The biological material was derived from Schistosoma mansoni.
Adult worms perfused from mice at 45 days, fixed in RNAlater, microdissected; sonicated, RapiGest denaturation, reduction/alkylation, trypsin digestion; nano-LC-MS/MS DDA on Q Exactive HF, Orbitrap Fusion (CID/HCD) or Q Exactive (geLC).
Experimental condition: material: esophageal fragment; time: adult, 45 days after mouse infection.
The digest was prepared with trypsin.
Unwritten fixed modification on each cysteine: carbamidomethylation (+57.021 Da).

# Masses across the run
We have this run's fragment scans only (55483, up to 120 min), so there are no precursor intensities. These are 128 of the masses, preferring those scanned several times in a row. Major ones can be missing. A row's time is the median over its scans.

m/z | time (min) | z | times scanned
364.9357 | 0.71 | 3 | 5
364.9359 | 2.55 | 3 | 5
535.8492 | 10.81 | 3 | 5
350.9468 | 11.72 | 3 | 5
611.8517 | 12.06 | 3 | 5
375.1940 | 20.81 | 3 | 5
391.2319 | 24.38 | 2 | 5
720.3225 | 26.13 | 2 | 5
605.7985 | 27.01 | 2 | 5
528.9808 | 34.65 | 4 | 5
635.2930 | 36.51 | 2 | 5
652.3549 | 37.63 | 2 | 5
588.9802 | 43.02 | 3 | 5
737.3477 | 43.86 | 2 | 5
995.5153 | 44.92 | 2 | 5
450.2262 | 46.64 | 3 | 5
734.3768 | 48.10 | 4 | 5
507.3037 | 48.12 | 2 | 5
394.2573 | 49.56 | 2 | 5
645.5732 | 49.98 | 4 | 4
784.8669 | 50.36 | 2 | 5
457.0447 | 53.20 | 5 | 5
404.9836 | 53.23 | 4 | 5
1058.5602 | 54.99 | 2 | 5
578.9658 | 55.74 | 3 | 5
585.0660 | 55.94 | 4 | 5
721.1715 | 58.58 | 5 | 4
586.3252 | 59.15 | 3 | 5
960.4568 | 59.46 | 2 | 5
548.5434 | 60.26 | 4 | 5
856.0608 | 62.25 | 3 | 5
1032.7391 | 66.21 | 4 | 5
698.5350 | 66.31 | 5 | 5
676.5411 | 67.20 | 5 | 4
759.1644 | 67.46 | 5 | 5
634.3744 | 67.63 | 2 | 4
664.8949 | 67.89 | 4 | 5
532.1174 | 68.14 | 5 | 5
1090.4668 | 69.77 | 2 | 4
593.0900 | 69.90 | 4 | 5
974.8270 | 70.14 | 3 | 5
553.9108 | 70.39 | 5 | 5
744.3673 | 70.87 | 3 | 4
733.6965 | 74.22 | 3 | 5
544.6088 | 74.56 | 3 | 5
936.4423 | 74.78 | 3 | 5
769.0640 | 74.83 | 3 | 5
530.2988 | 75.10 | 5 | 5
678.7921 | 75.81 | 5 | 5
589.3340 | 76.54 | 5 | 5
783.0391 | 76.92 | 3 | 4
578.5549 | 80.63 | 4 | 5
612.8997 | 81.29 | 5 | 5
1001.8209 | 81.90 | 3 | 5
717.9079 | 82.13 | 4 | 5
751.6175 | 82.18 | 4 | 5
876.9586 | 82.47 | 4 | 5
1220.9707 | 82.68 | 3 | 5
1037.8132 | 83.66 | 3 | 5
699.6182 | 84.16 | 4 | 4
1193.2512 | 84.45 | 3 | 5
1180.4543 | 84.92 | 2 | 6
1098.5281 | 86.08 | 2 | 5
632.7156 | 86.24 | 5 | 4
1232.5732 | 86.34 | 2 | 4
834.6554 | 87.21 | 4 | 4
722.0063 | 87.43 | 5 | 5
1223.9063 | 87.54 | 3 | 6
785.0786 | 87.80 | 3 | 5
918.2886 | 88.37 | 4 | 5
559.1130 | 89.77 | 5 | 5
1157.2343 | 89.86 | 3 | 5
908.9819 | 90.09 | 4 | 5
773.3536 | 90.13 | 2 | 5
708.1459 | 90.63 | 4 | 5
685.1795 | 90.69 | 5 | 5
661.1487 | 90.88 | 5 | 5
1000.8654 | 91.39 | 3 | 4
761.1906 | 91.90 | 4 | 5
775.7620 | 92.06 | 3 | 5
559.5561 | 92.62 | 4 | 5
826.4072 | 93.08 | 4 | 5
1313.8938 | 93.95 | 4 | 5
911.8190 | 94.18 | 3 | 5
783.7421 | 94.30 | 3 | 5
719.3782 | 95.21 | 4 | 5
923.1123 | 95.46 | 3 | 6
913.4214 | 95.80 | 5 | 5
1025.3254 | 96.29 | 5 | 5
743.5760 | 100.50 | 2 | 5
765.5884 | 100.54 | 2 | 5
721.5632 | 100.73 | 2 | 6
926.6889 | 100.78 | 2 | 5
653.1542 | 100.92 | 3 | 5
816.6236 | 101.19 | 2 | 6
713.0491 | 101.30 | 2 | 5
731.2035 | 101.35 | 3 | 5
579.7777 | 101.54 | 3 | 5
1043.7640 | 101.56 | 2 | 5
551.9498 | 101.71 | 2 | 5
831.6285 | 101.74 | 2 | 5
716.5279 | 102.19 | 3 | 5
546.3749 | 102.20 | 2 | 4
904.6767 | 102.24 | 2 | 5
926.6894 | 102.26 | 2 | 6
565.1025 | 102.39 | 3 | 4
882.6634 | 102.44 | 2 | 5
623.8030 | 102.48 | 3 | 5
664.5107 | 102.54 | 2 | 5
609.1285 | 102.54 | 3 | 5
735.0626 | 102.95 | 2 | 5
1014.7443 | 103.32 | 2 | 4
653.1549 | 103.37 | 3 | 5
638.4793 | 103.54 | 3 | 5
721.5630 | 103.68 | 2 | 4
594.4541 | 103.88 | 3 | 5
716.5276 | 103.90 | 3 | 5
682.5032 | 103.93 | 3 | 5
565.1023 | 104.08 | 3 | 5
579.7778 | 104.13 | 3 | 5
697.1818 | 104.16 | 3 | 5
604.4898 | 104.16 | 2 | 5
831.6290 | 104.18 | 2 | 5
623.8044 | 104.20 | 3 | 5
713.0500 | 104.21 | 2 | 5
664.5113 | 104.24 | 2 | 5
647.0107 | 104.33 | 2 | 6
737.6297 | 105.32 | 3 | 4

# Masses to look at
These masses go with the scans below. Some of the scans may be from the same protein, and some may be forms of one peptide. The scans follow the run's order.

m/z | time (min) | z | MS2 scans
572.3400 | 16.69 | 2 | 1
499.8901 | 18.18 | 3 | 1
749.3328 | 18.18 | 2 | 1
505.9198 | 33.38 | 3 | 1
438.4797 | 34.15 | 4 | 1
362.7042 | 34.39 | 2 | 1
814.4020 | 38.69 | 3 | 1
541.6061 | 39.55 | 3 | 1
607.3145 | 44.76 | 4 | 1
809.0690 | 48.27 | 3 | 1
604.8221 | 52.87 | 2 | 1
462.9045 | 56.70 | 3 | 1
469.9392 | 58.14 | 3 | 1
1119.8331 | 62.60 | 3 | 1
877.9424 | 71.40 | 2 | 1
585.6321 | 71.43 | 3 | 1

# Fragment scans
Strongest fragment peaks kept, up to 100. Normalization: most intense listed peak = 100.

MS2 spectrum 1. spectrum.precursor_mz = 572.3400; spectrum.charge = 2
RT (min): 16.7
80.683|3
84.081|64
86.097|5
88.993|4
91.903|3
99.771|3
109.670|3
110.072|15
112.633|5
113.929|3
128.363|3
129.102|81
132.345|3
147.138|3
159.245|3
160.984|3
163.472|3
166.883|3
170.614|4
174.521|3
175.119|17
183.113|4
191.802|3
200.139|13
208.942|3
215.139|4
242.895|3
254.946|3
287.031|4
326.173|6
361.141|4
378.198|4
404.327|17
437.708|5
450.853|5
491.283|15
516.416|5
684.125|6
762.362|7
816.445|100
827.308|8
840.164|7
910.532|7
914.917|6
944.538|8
Assignments: 378.20 y4 | 491.28 y5 | 816.45 y8 | 944.54 y9 | 200.14 b2 | 910.53 b9 | 129.10 y1-H2O | 183.11 b2-NH3 | 326.17 internal-PVE | 84.08 imm K-NH3 | 86.10 imm L/I
Rank 1: KAKPVELGSSK
Certainty: 99%
Source protein: RRM domain-containing protein (A0A5K4EZF5)

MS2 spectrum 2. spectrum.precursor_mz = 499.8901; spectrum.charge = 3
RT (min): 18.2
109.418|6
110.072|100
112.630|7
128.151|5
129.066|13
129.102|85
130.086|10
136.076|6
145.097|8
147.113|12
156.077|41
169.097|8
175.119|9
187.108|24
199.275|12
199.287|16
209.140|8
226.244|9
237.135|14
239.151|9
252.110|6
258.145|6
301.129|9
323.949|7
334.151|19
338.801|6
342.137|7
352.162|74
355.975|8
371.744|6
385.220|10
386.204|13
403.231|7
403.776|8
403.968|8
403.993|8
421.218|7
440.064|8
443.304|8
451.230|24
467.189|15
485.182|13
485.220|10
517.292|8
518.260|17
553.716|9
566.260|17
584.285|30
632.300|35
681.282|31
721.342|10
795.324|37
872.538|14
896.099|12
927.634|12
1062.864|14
Assignments: 147.11 y1 | 403.23 y3 | 518.26 y4 | 632.30 y5 | 352.16 b3 | 451.23 b4 | 566.26 b5 | 681.28 b6 | 795.32 b7 | 129.10 y1-H2O | 130.09 y1-NH3 | 258.15 y2-NH3 | 385.22 y3-H2O | 386.20 y3-NH3 | 334.15 b3-H2O | 187.11 a2 | 209.14 internal-VH-CO | 237.14 internal-VH | 467.19 internal-HVDD | 110.07 imm H
Rank 1: DVHVDDNANDQQK
Certainty: 99%
Source protein: RRM domain-containing protein (A0A5K4EZF5)

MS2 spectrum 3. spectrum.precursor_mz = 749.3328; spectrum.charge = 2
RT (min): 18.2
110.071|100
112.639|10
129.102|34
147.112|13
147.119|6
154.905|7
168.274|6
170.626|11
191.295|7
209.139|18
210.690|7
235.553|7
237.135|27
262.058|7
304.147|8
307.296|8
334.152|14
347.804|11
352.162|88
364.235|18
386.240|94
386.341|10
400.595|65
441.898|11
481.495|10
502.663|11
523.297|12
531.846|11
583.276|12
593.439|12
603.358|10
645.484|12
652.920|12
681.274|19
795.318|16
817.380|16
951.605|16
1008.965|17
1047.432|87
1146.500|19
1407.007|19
Same neutral mass as scan 2, in a different charge state and at about the same time. Recurring here: scan 2's b3, b6, b7 and y1.
Assignments: 147.11 y1 | 817.38 y7 | 1047.43 y9 | 1146.50 y10 | 352.16 b3 | 681.27 b6 | 795.32 b7 | 129.10 y1-H2O | 334.15 b3-H2O | 209.14 internal-VH-CO | 237.14 internal-VH | 110.07 imm H
Rank 1: DVHVDDNANDQQK
Certainty: 90%
Source protein: RRM domain-containing protein (A0A5K4EZF5)

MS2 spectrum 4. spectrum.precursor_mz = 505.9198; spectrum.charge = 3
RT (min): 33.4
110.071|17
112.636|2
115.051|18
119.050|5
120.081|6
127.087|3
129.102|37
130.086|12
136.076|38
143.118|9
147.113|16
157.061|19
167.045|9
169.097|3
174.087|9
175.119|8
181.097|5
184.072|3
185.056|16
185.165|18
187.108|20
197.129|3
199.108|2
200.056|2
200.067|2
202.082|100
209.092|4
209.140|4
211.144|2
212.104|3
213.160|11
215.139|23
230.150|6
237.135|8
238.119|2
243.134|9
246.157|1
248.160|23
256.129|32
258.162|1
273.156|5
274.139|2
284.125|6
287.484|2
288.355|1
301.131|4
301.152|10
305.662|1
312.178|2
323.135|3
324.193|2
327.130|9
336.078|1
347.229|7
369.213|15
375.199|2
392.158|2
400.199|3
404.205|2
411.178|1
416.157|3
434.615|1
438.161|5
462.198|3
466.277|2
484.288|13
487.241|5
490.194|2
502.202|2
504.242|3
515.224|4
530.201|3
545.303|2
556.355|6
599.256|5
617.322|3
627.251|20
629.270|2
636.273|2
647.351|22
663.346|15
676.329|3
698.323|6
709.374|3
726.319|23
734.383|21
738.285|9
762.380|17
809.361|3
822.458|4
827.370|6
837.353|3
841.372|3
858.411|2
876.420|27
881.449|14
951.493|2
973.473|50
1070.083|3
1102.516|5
Assignments: 147.11 y1 | 248.16 y2 | 347.23 y3 | 484.29 y4 | 647.35 y5 | 762.38 y6 | 876.42 y7 | 973.47 y8 | 487.24 y8++ | 1102.52 y9 | 202.08 b2 | 301.15 b3 | 129.10 y1-H2O | 130.09 y1-NH3 | 230.15 y2-H2O | 466.28 y4-H2O | 858.41 y7-H2O | 184.07 b2-H2O | 185.06 b2-NH3 | 284.13 b3-NH3 | 174.09 a2 | 273.16 a3 | 185.17 internal-VL-CO | 209.14 internal-HV-CO | 212.10 internal-PN | 213.16 internal-VL | 215.14 internal-LE-CO | 237.14 internal-HV | 243.13 internal-LE | 301.13 internal-YH | 327.13 internal-PND | 400.20 internal-YHV | 416.16 internal-DYH | 490.19 internal-PNDY | 515.22 internal-DYHV | 530.20 internal-NDYH | 627.25 internal-PNDYH | 726.32 internal-PNDYHV | 110.07 imm H | 136.08 imm Y
Rank 1: SNVLEPNDYHVTK
Certainty: 99%
Source protein: Acyl-coenzyme A thioesterase 8 (A0A5K4F0G6)

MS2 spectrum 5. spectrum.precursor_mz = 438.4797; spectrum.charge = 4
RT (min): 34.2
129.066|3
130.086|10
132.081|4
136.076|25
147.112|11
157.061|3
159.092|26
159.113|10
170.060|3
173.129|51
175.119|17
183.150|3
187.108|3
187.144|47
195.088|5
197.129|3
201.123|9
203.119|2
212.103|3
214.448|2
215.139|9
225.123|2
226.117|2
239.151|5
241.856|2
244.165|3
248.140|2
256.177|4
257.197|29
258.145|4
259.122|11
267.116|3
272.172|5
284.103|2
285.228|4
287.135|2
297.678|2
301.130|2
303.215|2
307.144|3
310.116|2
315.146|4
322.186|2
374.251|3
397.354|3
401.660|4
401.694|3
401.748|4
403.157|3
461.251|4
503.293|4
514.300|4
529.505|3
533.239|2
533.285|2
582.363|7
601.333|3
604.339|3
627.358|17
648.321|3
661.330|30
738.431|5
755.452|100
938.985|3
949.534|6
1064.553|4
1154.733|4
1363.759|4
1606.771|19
Assignments: 147.11 y1 | 303.22 y2 | 755.45 y6 | 949.53 y8 | 1064.55 y9 | 187.11 b2 | 130.09 y1-NH3 | 738.43 y6-NH3 | 159.11 a2 | 310.12 internal-DGH | 159.09 imm W
Rank 1: VSISNWDGHPNQLRK
Certainty: 90%
Source protein: RRM domain-containing protein (A0A5K4EZF5)

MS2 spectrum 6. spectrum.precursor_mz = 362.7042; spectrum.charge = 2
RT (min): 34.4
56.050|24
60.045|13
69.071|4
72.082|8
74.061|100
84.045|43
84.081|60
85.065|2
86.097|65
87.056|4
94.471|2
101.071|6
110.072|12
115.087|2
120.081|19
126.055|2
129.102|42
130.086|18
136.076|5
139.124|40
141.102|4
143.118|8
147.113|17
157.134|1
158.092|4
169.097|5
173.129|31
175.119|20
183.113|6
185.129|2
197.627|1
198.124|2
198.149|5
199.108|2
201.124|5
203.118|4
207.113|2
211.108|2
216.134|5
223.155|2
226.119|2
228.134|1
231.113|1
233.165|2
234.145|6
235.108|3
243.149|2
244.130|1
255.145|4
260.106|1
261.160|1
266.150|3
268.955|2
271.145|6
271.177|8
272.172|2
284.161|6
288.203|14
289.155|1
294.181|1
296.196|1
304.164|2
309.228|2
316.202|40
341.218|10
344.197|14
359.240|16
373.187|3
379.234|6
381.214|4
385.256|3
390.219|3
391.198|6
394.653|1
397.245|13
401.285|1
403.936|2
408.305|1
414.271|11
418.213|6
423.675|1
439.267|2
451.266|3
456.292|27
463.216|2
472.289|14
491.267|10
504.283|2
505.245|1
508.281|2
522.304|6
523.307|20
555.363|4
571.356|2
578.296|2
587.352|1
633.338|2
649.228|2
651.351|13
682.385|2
Assignments: 147.11 y1 | 234.15 y2 | 381.21 y3 | 344.20 b4 | 491.27 b5 | 578.30 b6 | 129.10 y1-H2O | 130.09 y1-NH3 | 216.13 y2-H2O | 211.11 y4-NH3++ | 60.05 imm S | 74.06 imm T | 84.08 imm K-NH3 | 120.08 imm F
Rank 1: KTGGFSK
Certainty: 75%
Source protein: RRM domain-containing protein (A0A5K4EZF5), if the peptide is right

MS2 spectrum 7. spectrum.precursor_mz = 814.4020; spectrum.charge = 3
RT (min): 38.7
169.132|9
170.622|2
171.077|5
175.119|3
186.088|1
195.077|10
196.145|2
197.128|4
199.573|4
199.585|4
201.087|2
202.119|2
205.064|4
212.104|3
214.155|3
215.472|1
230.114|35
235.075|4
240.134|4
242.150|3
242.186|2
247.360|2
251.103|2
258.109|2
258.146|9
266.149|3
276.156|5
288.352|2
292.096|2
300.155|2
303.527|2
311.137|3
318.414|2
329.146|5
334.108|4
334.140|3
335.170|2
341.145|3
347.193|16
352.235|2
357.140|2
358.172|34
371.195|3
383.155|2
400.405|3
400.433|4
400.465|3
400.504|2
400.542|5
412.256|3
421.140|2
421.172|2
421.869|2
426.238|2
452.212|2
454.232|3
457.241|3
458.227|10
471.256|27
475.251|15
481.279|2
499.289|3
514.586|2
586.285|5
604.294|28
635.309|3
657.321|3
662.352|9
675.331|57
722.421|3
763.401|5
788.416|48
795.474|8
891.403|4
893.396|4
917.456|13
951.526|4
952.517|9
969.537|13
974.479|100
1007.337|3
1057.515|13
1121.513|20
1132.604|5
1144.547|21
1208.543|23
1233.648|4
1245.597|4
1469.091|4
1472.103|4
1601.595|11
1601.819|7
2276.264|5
Assignments: 276.16 y2 | 347.19 y3 | 475.25 y4 | 604.29 y5 | 675.33 y6 | 788.42 y7 | 917.46 y8 | 974.48 y9 | 1121.51 y10 | 1208.54 y11 | 230.11 b2 | 358.17 b3 | 471.26 b4 | 795.47 b7 | 969.54 b9 | 1132.60 b10 | 1233.65 b11 | 258.15 y2-H2O | 457.24 y4-H2O | 458.23 y4-NH3 | 586.29 y5-H2O | 657.32 y6-H2O | 1057.52 y10-CH4SO | 1144.55 y11-CH4SO | 1245.60 y12-CH4SO | 212.10 b2-H2O | 341.15 b3-NH3 | 454.23 b4-NH3 | 951.53 b9-H2O | 952.52 b9-NH3 | 202.12 a2 | 169.13 internal-PV-CO | 197.13 internal-PV | 201.09 internal-AE | 205.06 internal-M(ox)G | 214.16 internal-QL-CO | 235.08 internal-SM(ox) | 242.15 internal-QL | 242.19 internal-LK | 251.10 internal-SY | 258.11 internal-EQ | 292.10 internal-SM(ox)G | 300.16 internal-GEL | 311.14 internal-AEQ-H2O | 329.15 internal-AEQ | 334.11 internal-M(ox)GE | 371.20 internal-PVSS | 412.26 internal-KPVS | 421.14 internal-SM(ox)GE | 635.31 internal-PVSSYT
Rank 1: TQQLKPVSSYTSM(ox)GELAEQAEK
Certainty: 99%
Source protein: Acyl-coenzyme A thioesterase 8 (A0A5K4F0G6)

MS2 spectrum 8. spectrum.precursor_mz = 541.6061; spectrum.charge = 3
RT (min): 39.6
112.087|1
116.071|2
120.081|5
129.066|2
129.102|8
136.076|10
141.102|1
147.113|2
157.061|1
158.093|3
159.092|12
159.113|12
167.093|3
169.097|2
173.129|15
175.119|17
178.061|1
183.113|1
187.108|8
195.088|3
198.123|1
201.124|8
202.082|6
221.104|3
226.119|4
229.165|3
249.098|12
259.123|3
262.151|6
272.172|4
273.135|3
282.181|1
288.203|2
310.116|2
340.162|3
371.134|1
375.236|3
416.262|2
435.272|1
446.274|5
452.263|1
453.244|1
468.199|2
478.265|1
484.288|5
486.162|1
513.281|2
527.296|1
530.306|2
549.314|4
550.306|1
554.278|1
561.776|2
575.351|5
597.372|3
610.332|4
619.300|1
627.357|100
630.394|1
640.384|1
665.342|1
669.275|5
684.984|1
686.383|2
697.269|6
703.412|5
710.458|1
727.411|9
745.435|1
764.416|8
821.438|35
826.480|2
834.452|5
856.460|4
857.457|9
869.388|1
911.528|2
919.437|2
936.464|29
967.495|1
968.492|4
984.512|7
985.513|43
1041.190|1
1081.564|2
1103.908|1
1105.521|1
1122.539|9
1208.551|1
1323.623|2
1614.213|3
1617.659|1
Against scan 5, the neutral mass is about 128.09 Da lighter. Shared peaks include that scan's b2. Moved by the same mass: scan 5's y2 to 175.12 (y1 here), y6 to 627.36 (y5 here), y8 to 821.44 (y7 here), y9 to 936.46 (y8 here).
Assignments: 175.12 y1 | 288.20 y2 | 416.26 y3 | 530.31 y4 | 627.36 y5 | 764.42 y6 | 821.44 y7 | 936.46 y8 | 1122.54 y9 | 561.78 y9++ | 1323.62 y11 | 187.11 b2 | 158.09 y1-NH3 | 513.28 y4-NH3 | 610.33 y5-NH3 | 919.44 y8-NH3 | 1105.52 y9-NH3 | 169.10 b2-H2O | 282.18 b3-H2O | 159.11 a2 | 167.09 internal-GH-CO | 173.13 internal-SI-CO | 183.11 internal-SI-H2O | 195.09 internal-GH | 201.12 internal-SI | 202.08 internal-SN | 310.12 internal-DGH | 340.16 internal-PNQ | 453.24 internal-PNQL | 112.09 imm R-NH3 | 159.09 imm W
Rank 1: VSISNWDGHPNQLR
Certainty: 99%
Source protein: RRM domain-containing protein (A0A5K4EZF5)

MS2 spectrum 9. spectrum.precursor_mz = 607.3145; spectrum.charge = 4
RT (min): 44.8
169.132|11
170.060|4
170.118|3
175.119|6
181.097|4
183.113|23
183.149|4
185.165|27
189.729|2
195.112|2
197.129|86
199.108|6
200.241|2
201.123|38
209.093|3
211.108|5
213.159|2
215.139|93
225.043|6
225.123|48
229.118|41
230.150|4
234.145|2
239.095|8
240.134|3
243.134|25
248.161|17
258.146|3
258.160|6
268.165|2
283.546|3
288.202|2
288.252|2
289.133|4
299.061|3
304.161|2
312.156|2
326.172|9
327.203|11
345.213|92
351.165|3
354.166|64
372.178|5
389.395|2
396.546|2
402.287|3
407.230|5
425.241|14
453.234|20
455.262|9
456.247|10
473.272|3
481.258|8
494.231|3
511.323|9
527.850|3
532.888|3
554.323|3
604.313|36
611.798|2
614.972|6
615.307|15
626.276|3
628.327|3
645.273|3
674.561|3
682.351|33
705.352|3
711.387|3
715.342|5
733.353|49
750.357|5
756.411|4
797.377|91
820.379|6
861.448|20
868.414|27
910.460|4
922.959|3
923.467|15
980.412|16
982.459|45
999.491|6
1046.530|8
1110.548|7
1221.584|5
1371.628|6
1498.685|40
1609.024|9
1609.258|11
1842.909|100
Assignments: 248.16 y2 | 345.21 y3 | 473.27 y4 | 604.31 y5 | 733.35 y6 | 861.45 y7 | 1046.53 y9 | 1842.91 y16 | 614.97 y16+++ | 243.13 b2 | 372.18 b3 | 230.15 y2-H2O | 327.20 y3-H2O | 455.26 y4-H2O | 456.25 y4-NH3 | 715.34 y6-H2O | 225.12 b2-H2O | 354.17 b3-H2O | 453.23 b4-H2O | 215.14 a2 | 169.13 internal-PV-CO | 181.10 internal-PT-H2O | 185.17 internal-VI-CO | 197.13 internal-PV | 199.11 internal-PT | 201.12 internal-EV-CO | 211.11 internal-EV-H2O | 213.16 internal-VI | 229.12 internal-EV | 240.13 internal-KE-H2O | 258.15 internal-KE | 312.16 internal-PVD | 425.24 internal-IPVD | 682.35 internal-PVDRVD
Rank 1: ELEVIPVDRVDDANKEMQPTK
Certainty: 99%
Source protein: RRM domain-containing protein (A0A5K4EZF5)

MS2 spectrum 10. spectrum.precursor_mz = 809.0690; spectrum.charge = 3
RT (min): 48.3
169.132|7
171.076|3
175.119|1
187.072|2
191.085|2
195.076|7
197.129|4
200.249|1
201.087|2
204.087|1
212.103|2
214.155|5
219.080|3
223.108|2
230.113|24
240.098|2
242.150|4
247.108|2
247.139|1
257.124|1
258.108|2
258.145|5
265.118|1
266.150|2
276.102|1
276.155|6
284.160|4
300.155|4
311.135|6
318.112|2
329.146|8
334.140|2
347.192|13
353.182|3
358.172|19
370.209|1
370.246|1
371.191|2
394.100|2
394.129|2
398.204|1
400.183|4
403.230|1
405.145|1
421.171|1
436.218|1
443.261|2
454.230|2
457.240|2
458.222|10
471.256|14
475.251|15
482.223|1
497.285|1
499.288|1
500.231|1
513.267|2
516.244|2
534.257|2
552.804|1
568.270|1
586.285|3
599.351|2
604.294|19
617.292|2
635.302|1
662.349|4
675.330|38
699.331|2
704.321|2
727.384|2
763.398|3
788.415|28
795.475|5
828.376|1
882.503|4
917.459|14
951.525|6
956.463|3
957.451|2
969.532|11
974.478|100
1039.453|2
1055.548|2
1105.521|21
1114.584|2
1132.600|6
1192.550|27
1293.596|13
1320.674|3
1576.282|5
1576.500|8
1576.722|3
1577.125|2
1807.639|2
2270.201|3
Relative to scan 7, this peptide measures about 16.00 Da lighter. The peaks in common include scan 7's y2, y3, y4, y5, y6, y7, y8 and y9. Shifted by that mass: that scan's y10 to 1105.52, y11 to 1192.55.
Assignments: 276.16 y2 | 347.19 y3 | 475.25 y4 | 604.29 y5 | 675.33 y6 | 788.42 y7 | 917.46 y8 | 974.48 y9 | 1105.52 y10 | 1192.55 y11 | 1293.60 y12 | 230.11 b2 | 358.17 b3 | 471.26 b4 | 599.35 b5 | 795.48 b7 | 882.50 b8 | 969.53 b9 | 1132.60 b10 | 1320.67 b12 | 258.15 y2-H2O | 457.24 y4-H2O | 458.22 y4-NH3 | 586.29 y5-H2O | 956.46 y9-H2O | 957.45 y9-NH3 | 212.10 b2-H2O | 454.23 b4-NH3 | 951.53 b9-H2O | 1114.58 b10-H2O | 443.26 a4 | 169.13 internal-PV-CO | 187.07 internal-GE | 191.09 internal-SM-CO | 197.13 internal-PV | 201.09 internal-AE | 214.16 internal-QL-CO | 219.08 internal-SM | 240.10 internal-EQ-H2O | 242.15 internal-QL | 247.11 internal-YT-H2O | 257.12 internal-QQ | 258.11 internal-EQ | 265.12 internal-YT | 266.15 internal-PVS-H2O | 276.10 internal-SMG | 284.16 internal-PVS | 300.16 internal-GEL | 311.14 internal-AEQ-H2O | 318.11 internal-MGE | 329.15 internal-AEQ | 370.21 internal-QQL | 370.25 internal-QLK | 371.19 internal-PVSS | 400.18 internal-AEQA | 405.15 internal-SMGE | 534.26 internal-PVSSY | 635.30 internal-PVSSYT
Rank 1: TQQLKPVSSYTSMGELAEQAEK
Certainty: 99%
Source protein: Acyl-coenzyme A thioesterase 8 (A0A5K4F0G6)

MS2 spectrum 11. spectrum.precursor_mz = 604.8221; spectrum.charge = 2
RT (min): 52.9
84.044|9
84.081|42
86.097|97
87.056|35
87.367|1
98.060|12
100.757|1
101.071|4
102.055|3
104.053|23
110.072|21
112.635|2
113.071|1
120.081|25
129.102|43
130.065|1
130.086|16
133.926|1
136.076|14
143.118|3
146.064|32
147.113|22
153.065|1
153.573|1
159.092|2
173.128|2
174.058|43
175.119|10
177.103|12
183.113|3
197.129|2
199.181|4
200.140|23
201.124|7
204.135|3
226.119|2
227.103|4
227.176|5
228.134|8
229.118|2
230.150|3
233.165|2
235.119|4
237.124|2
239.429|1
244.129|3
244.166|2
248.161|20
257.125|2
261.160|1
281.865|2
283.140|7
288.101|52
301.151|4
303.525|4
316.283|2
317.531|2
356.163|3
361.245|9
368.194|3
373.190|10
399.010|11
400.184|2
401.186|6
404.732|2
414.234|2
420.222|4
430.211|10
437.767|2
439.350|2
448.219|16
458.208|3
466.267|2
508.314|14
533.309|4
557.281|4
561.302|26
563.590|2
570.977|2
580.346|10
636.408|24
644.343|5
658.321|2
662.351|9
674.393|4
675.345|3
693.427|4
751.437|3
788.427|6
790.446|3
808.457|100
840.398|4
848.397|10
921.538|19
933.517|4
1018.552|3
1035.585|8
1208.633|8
Assignments: 147.11 y1 | 248.16 y2 | 361.25 y3 | 508.31 y4 | 636.41 y5 | 751.44 y6 | 808.46 y7 | 404.73 y7++ | 921.54 y8 | 1035.59 y9 | 174.06 b1 | 288.10 b2 | 401.19 b3 | 458.21 b4 | 848.40 b7 | 129.10 y1-H2O | 130.09 y1-NH3 | 230.15 y2-H2O | 790.45 y7-H2O | 1018.55 y9-NH3 | 146.06 a1 | 373.19 a3 | 430.21 a4 | 1208.63 p | 200.14 internal-NI-CO | 228.13 internal-NI | 233.17 internal-FI-CO | 244.13 internal-DK | 261.16 internal-FI | 301.15 internal-GDK | 400.18 internal-NIGD | 414.23 internal-IGDK | 448.22 internal-GDKF | 84.08 imm K-NH3 | 86.10 imm L/I | 87.06 imm N | 104.05 imm M | 120.08 imm F
Rank 1: (ac)-MNIGDKFITK
Certainty: 99%
Source protein: Acyl-coenzyme A thioesterase 8 (A0A5K4F0G6)

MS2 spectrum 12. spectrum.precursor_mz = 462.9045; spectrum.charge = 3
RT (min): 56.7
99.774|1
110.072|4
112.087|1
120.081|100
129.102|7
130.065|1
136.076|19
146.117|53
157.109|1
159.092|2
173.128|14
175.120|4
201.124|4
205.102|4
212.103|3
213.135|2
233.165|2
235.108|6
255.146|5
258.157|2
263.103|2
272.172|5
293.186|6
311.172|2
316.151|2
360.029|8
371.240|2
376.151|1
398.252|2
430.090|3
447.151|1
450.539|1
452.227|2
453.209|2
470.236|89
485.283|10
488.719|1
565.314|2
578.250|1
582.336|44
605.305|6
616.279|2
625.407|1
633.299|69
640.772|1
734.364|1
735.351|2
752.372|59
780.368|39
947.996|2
Assignments: 175.12 y1 | 272.17 y2 | 371.24 y3 | 485.28 y4 | 582.34 y5 | 201.12 b2 | 316.15 b3 | 578.25 b5 | 157.11 y1-H2O | 255.15 y2-NH3 | 565.31 y5-NH3 | 173.13 a2 | 311.17 internal-PNV | 112.09 imm R-NH3 | 120.08 imm F
Rank 1: SLDFDNLPNVPR
Certainty: 99%
Source protein: Acyl-coenzyme A thioesterase 8 (A0A5K4F0G6)

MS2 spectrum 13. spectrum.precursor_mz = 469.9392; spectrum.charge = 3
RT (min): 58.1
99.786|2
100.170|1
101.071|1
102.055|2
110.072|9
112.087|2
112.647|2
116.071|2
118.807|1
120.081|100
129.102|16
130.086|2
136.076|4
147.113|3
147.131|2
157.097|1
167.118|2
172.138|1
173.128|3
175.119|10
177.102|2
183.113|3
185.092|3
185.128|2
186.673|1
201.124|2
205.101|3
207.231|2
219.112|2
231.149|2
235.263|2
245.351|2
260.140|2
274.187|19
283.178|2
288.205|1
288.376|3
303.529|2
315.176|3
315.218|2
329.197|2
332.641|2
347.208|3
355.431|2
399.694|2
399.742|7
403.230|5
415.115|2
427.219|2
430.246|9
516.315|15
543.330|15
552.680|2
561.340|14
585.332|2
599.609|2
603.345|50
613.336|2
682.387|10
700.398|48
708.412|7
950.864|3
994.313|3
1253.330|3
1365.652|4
Assignments: 175.12 y1 | 274.19 y2 | 403.23 y3 | 516.32 y4 | 603.35 y5 | 700.40 y6 | 347.21 b3 | 561.34 b5 | 708.41 b6 | 585.33 y5-H2O | 682.39 y6-H2O | 183.11 b2-NH3 | 329.20 b3-H2O | 543.33 b5-H2O | 157.10 internal-PS-CO | 173.13 internal-SL-CO | 185.09 internal-PS | 201.12 internal-SL | 219.11 internal-AF | 427.22 internal-PSLE | 102.06 imm E | 112.09 imm R-NH3 | 120.08 imm F
Rank 1: KAFLTFPSLEVR
Certainty: 98%
Source protein: RRM domain-containing protein (A0A5K4EZF5)

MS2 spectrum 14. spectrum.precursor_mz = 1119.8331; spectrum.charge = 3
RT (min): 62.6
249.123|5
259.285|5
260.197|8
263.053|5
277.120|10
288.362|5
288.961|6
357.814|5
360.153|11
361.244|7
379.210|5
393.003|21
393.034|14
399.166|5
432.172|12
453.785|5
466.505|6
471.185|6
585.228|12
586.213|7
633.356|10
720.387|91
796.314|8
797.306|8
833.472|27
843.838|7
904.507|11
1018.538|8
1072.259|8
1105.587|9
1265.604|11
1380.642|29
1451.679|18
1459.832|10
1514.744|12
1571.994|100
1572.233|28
Assignments: 260.20 y2 | 361.24 y3 | 633.36 y6 | 720.39 y7 | 833.47 y8 | 904.51 y9 | 1105.59 y11 | 1265.60 y12 | 1380.64 y13 | 1451.68 y14 | 432.17 b4 | 471.19 b5-H2O | 585.23 b6-H2O | 586.21 b6-NH3 | 796.31 b8-H2O | 797.31 b8-NH3 | 249.12 internal-EF-CO | 277.12 internal-EF | 360.15 internal-SSNA
Rank 1: DTNTGNPNPSMTVEFETAADCSNAISSNATLK
Certainty: 90%
Source protein: RRM domain-containing protein (A0A5K4EZF5)

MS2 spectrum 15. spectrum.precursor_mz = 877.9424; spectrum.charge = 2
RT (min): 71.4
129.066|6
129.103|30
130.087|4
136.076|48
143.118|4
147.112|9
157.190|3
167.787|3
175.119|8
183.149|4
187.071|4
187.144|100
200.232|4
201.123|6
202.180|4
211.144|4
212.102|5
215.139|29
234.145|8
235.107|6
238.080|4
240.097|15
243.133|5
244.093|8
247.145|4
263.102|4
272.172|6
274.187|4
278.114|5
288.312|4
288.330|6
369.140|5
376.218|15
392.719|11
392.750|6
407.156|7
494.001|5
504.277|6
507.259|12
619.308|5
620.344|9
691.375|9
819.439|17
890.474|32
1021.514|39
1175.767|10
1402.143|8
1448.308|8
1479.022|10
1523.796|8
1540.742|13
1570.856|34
Assignments: 147.11 y1 | 234.15 y2 | 376.22 y4 | 507.26 y5 | 620.34 y6 | 691.38 y7 | 819.44 y8 | 890.47 y9 | 1021.51 y10 | 1540.74 y15 | 215.14 b2 | 129.10 y1-H2O | 130.09 y1-NH3 | 187.14 a2 | 187.07 internal-GE | 243.13 internal-EL | 244.09 internal-GGE | 278.11 internal-YGG | 407.16 internal-YGGE | 136.08 imm Y
Rank 1: TIYGGELMAQALMAASK
Certainty: 99%
Source protein: Acyl-coenzyme A thioesterase 8 (A0A5K4F0G6)

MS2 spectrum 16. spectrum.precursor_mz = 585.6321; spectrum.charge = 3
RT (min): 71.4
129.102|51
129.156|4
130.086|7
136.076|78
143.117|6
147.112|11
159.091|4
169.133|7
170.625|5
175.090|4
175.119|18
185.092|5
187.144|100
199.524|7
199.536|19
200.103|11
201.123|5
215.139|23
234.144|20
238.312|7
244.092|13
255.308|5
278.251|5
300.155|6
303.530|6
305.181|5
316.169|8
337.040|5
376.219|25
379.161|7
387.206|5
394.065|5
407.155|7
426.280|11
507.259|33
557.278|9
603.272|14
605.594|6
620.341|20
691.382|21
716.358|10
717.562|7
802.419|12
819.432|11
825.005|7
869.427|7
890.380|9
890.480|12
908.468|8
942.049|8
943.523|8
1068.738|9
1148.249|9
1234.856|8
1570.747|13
The same neutral mass as scan 15, in a different charge state and at about the same time. Shared peaks include that scan's y1, y2, y4, y5, y6, y7, y8 and y9.
Assignments: 147.11 y1 | 234.14 y2 | 305.18 y3 | 376.22 y4 | 507.26 y5 | 620.34 y6 | 691.38 y7 | 819.43 y8 | 890.48 y9 | 215.14 b2 | 129.10 y1-H2O | 130.09 y1-NH3 | 802.42 y8-NH3 | 603.27 b6-H2O | 716.36 b7-H2O | 187.14 a2 | 200.10 internal-AQ | 244.09 internal-GGE | 300.16 internal-GEL | 316.17 internal-LMA | 387.21 internal-ALMA | 407.16 internal-YGGE | 136.08 imm Y
Rank 1: TIYGGELMAQALMAASK
Certainty: 99%
Source protein: Acyl-coenzyme A thioesterase 8 (A0A5K4F0G6)

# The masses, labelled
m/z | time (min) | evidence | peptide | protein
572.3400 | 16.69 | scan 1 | KAKPVELGSSK | RRM domain-containing protein (A0A5K4EZF5)
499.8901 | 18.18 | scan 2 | DVHVDDNANDQQK | RRM domain-containing protein (A0A5K4EZF5)
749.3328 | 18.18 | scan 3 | DVHVDDNANDQQK | RRM domain-containing protein (A0A5K4EZF5)
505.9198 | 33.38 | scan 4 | SNVLEPNDYHVTK | Acyl-coenzyme A thioesterase 8 (A0A5K4F0G6)
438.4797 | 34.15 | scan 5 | VSISNWDGHPNQLRK | RRM domain-containing protein (A0A5K4EZF5)
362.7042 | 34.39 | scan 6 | KTGGFSK (uncertain) | RRM domain-containing protein (A0A5K4EZF5), if the peptide is right
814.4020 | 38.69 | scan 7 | TQQLKPVSSYTSM(ox)GELAEQAEK | Acyl-coenzyme A thioesterase 8 (A0A5K4F0G6)
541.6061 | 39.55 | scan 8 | VSISNWDGHPNQLR | RRM domain-containing protein (A0A5K4EZF5)
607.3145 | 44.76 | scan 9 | ELEVIPVDRVDDANKEMQPTK | RRM domain-containing protein (A0A5K4EZF5)
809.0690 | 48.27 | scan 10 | TQQLKPVSSYTSMGELAEQAEK | Acyl-coenzyme A thioesterase 8 (A0A5K4F0G6)
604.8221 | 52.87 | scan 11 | (ac)-MNIGDKFITK | Acyl-coenzyme A thioesterase 8 (A0A5K4F0G6)
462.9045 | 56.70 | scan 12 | SLDFDNLPNVPR | Acyl-coenzyme A thioesterase 8 (A0A5K4F0G6)
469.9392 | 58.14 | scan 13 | KAFLTFPSLEVR | RRM domain-containing protein (A0A5K4EZF5)
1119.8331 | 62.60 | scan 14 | DTNTGNPNPSMTVEFETAADCSNAISSNATLK | RRM domain-containing protein (A0A5K4EZF5)
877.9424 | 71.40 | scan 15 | TIYGGELMAQALMAASK | Acyl-coenzyme A thioesterase 8 (A0A5K4F0G6)
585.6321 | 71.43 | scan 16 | TIYGGELMAQALMAASK | Acyl-coenzyme A thioesterase 8 (A0A5K4F0G6)

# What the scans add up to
- Scans 1, 2, 3, 5, 8, 9, 13 and 14: 7 peptides of RRM domain-containing protein (A0A5K4EZF5). These scans cover residues 269-289, 377-391, 407-418, 473-504, 514-526 and 534-544 of its 693 residues. Scan 6 may belong here too.
- Scans 4, 7, 10, 11, 12, 15 and 16: 5 peptides of Acyl-coenzyme A thioesterase 8 (A0A5K4F0G6). These scans cover residues 1-10, 34-50, 69-81, 148-159 and 300-321 of its 321 residues.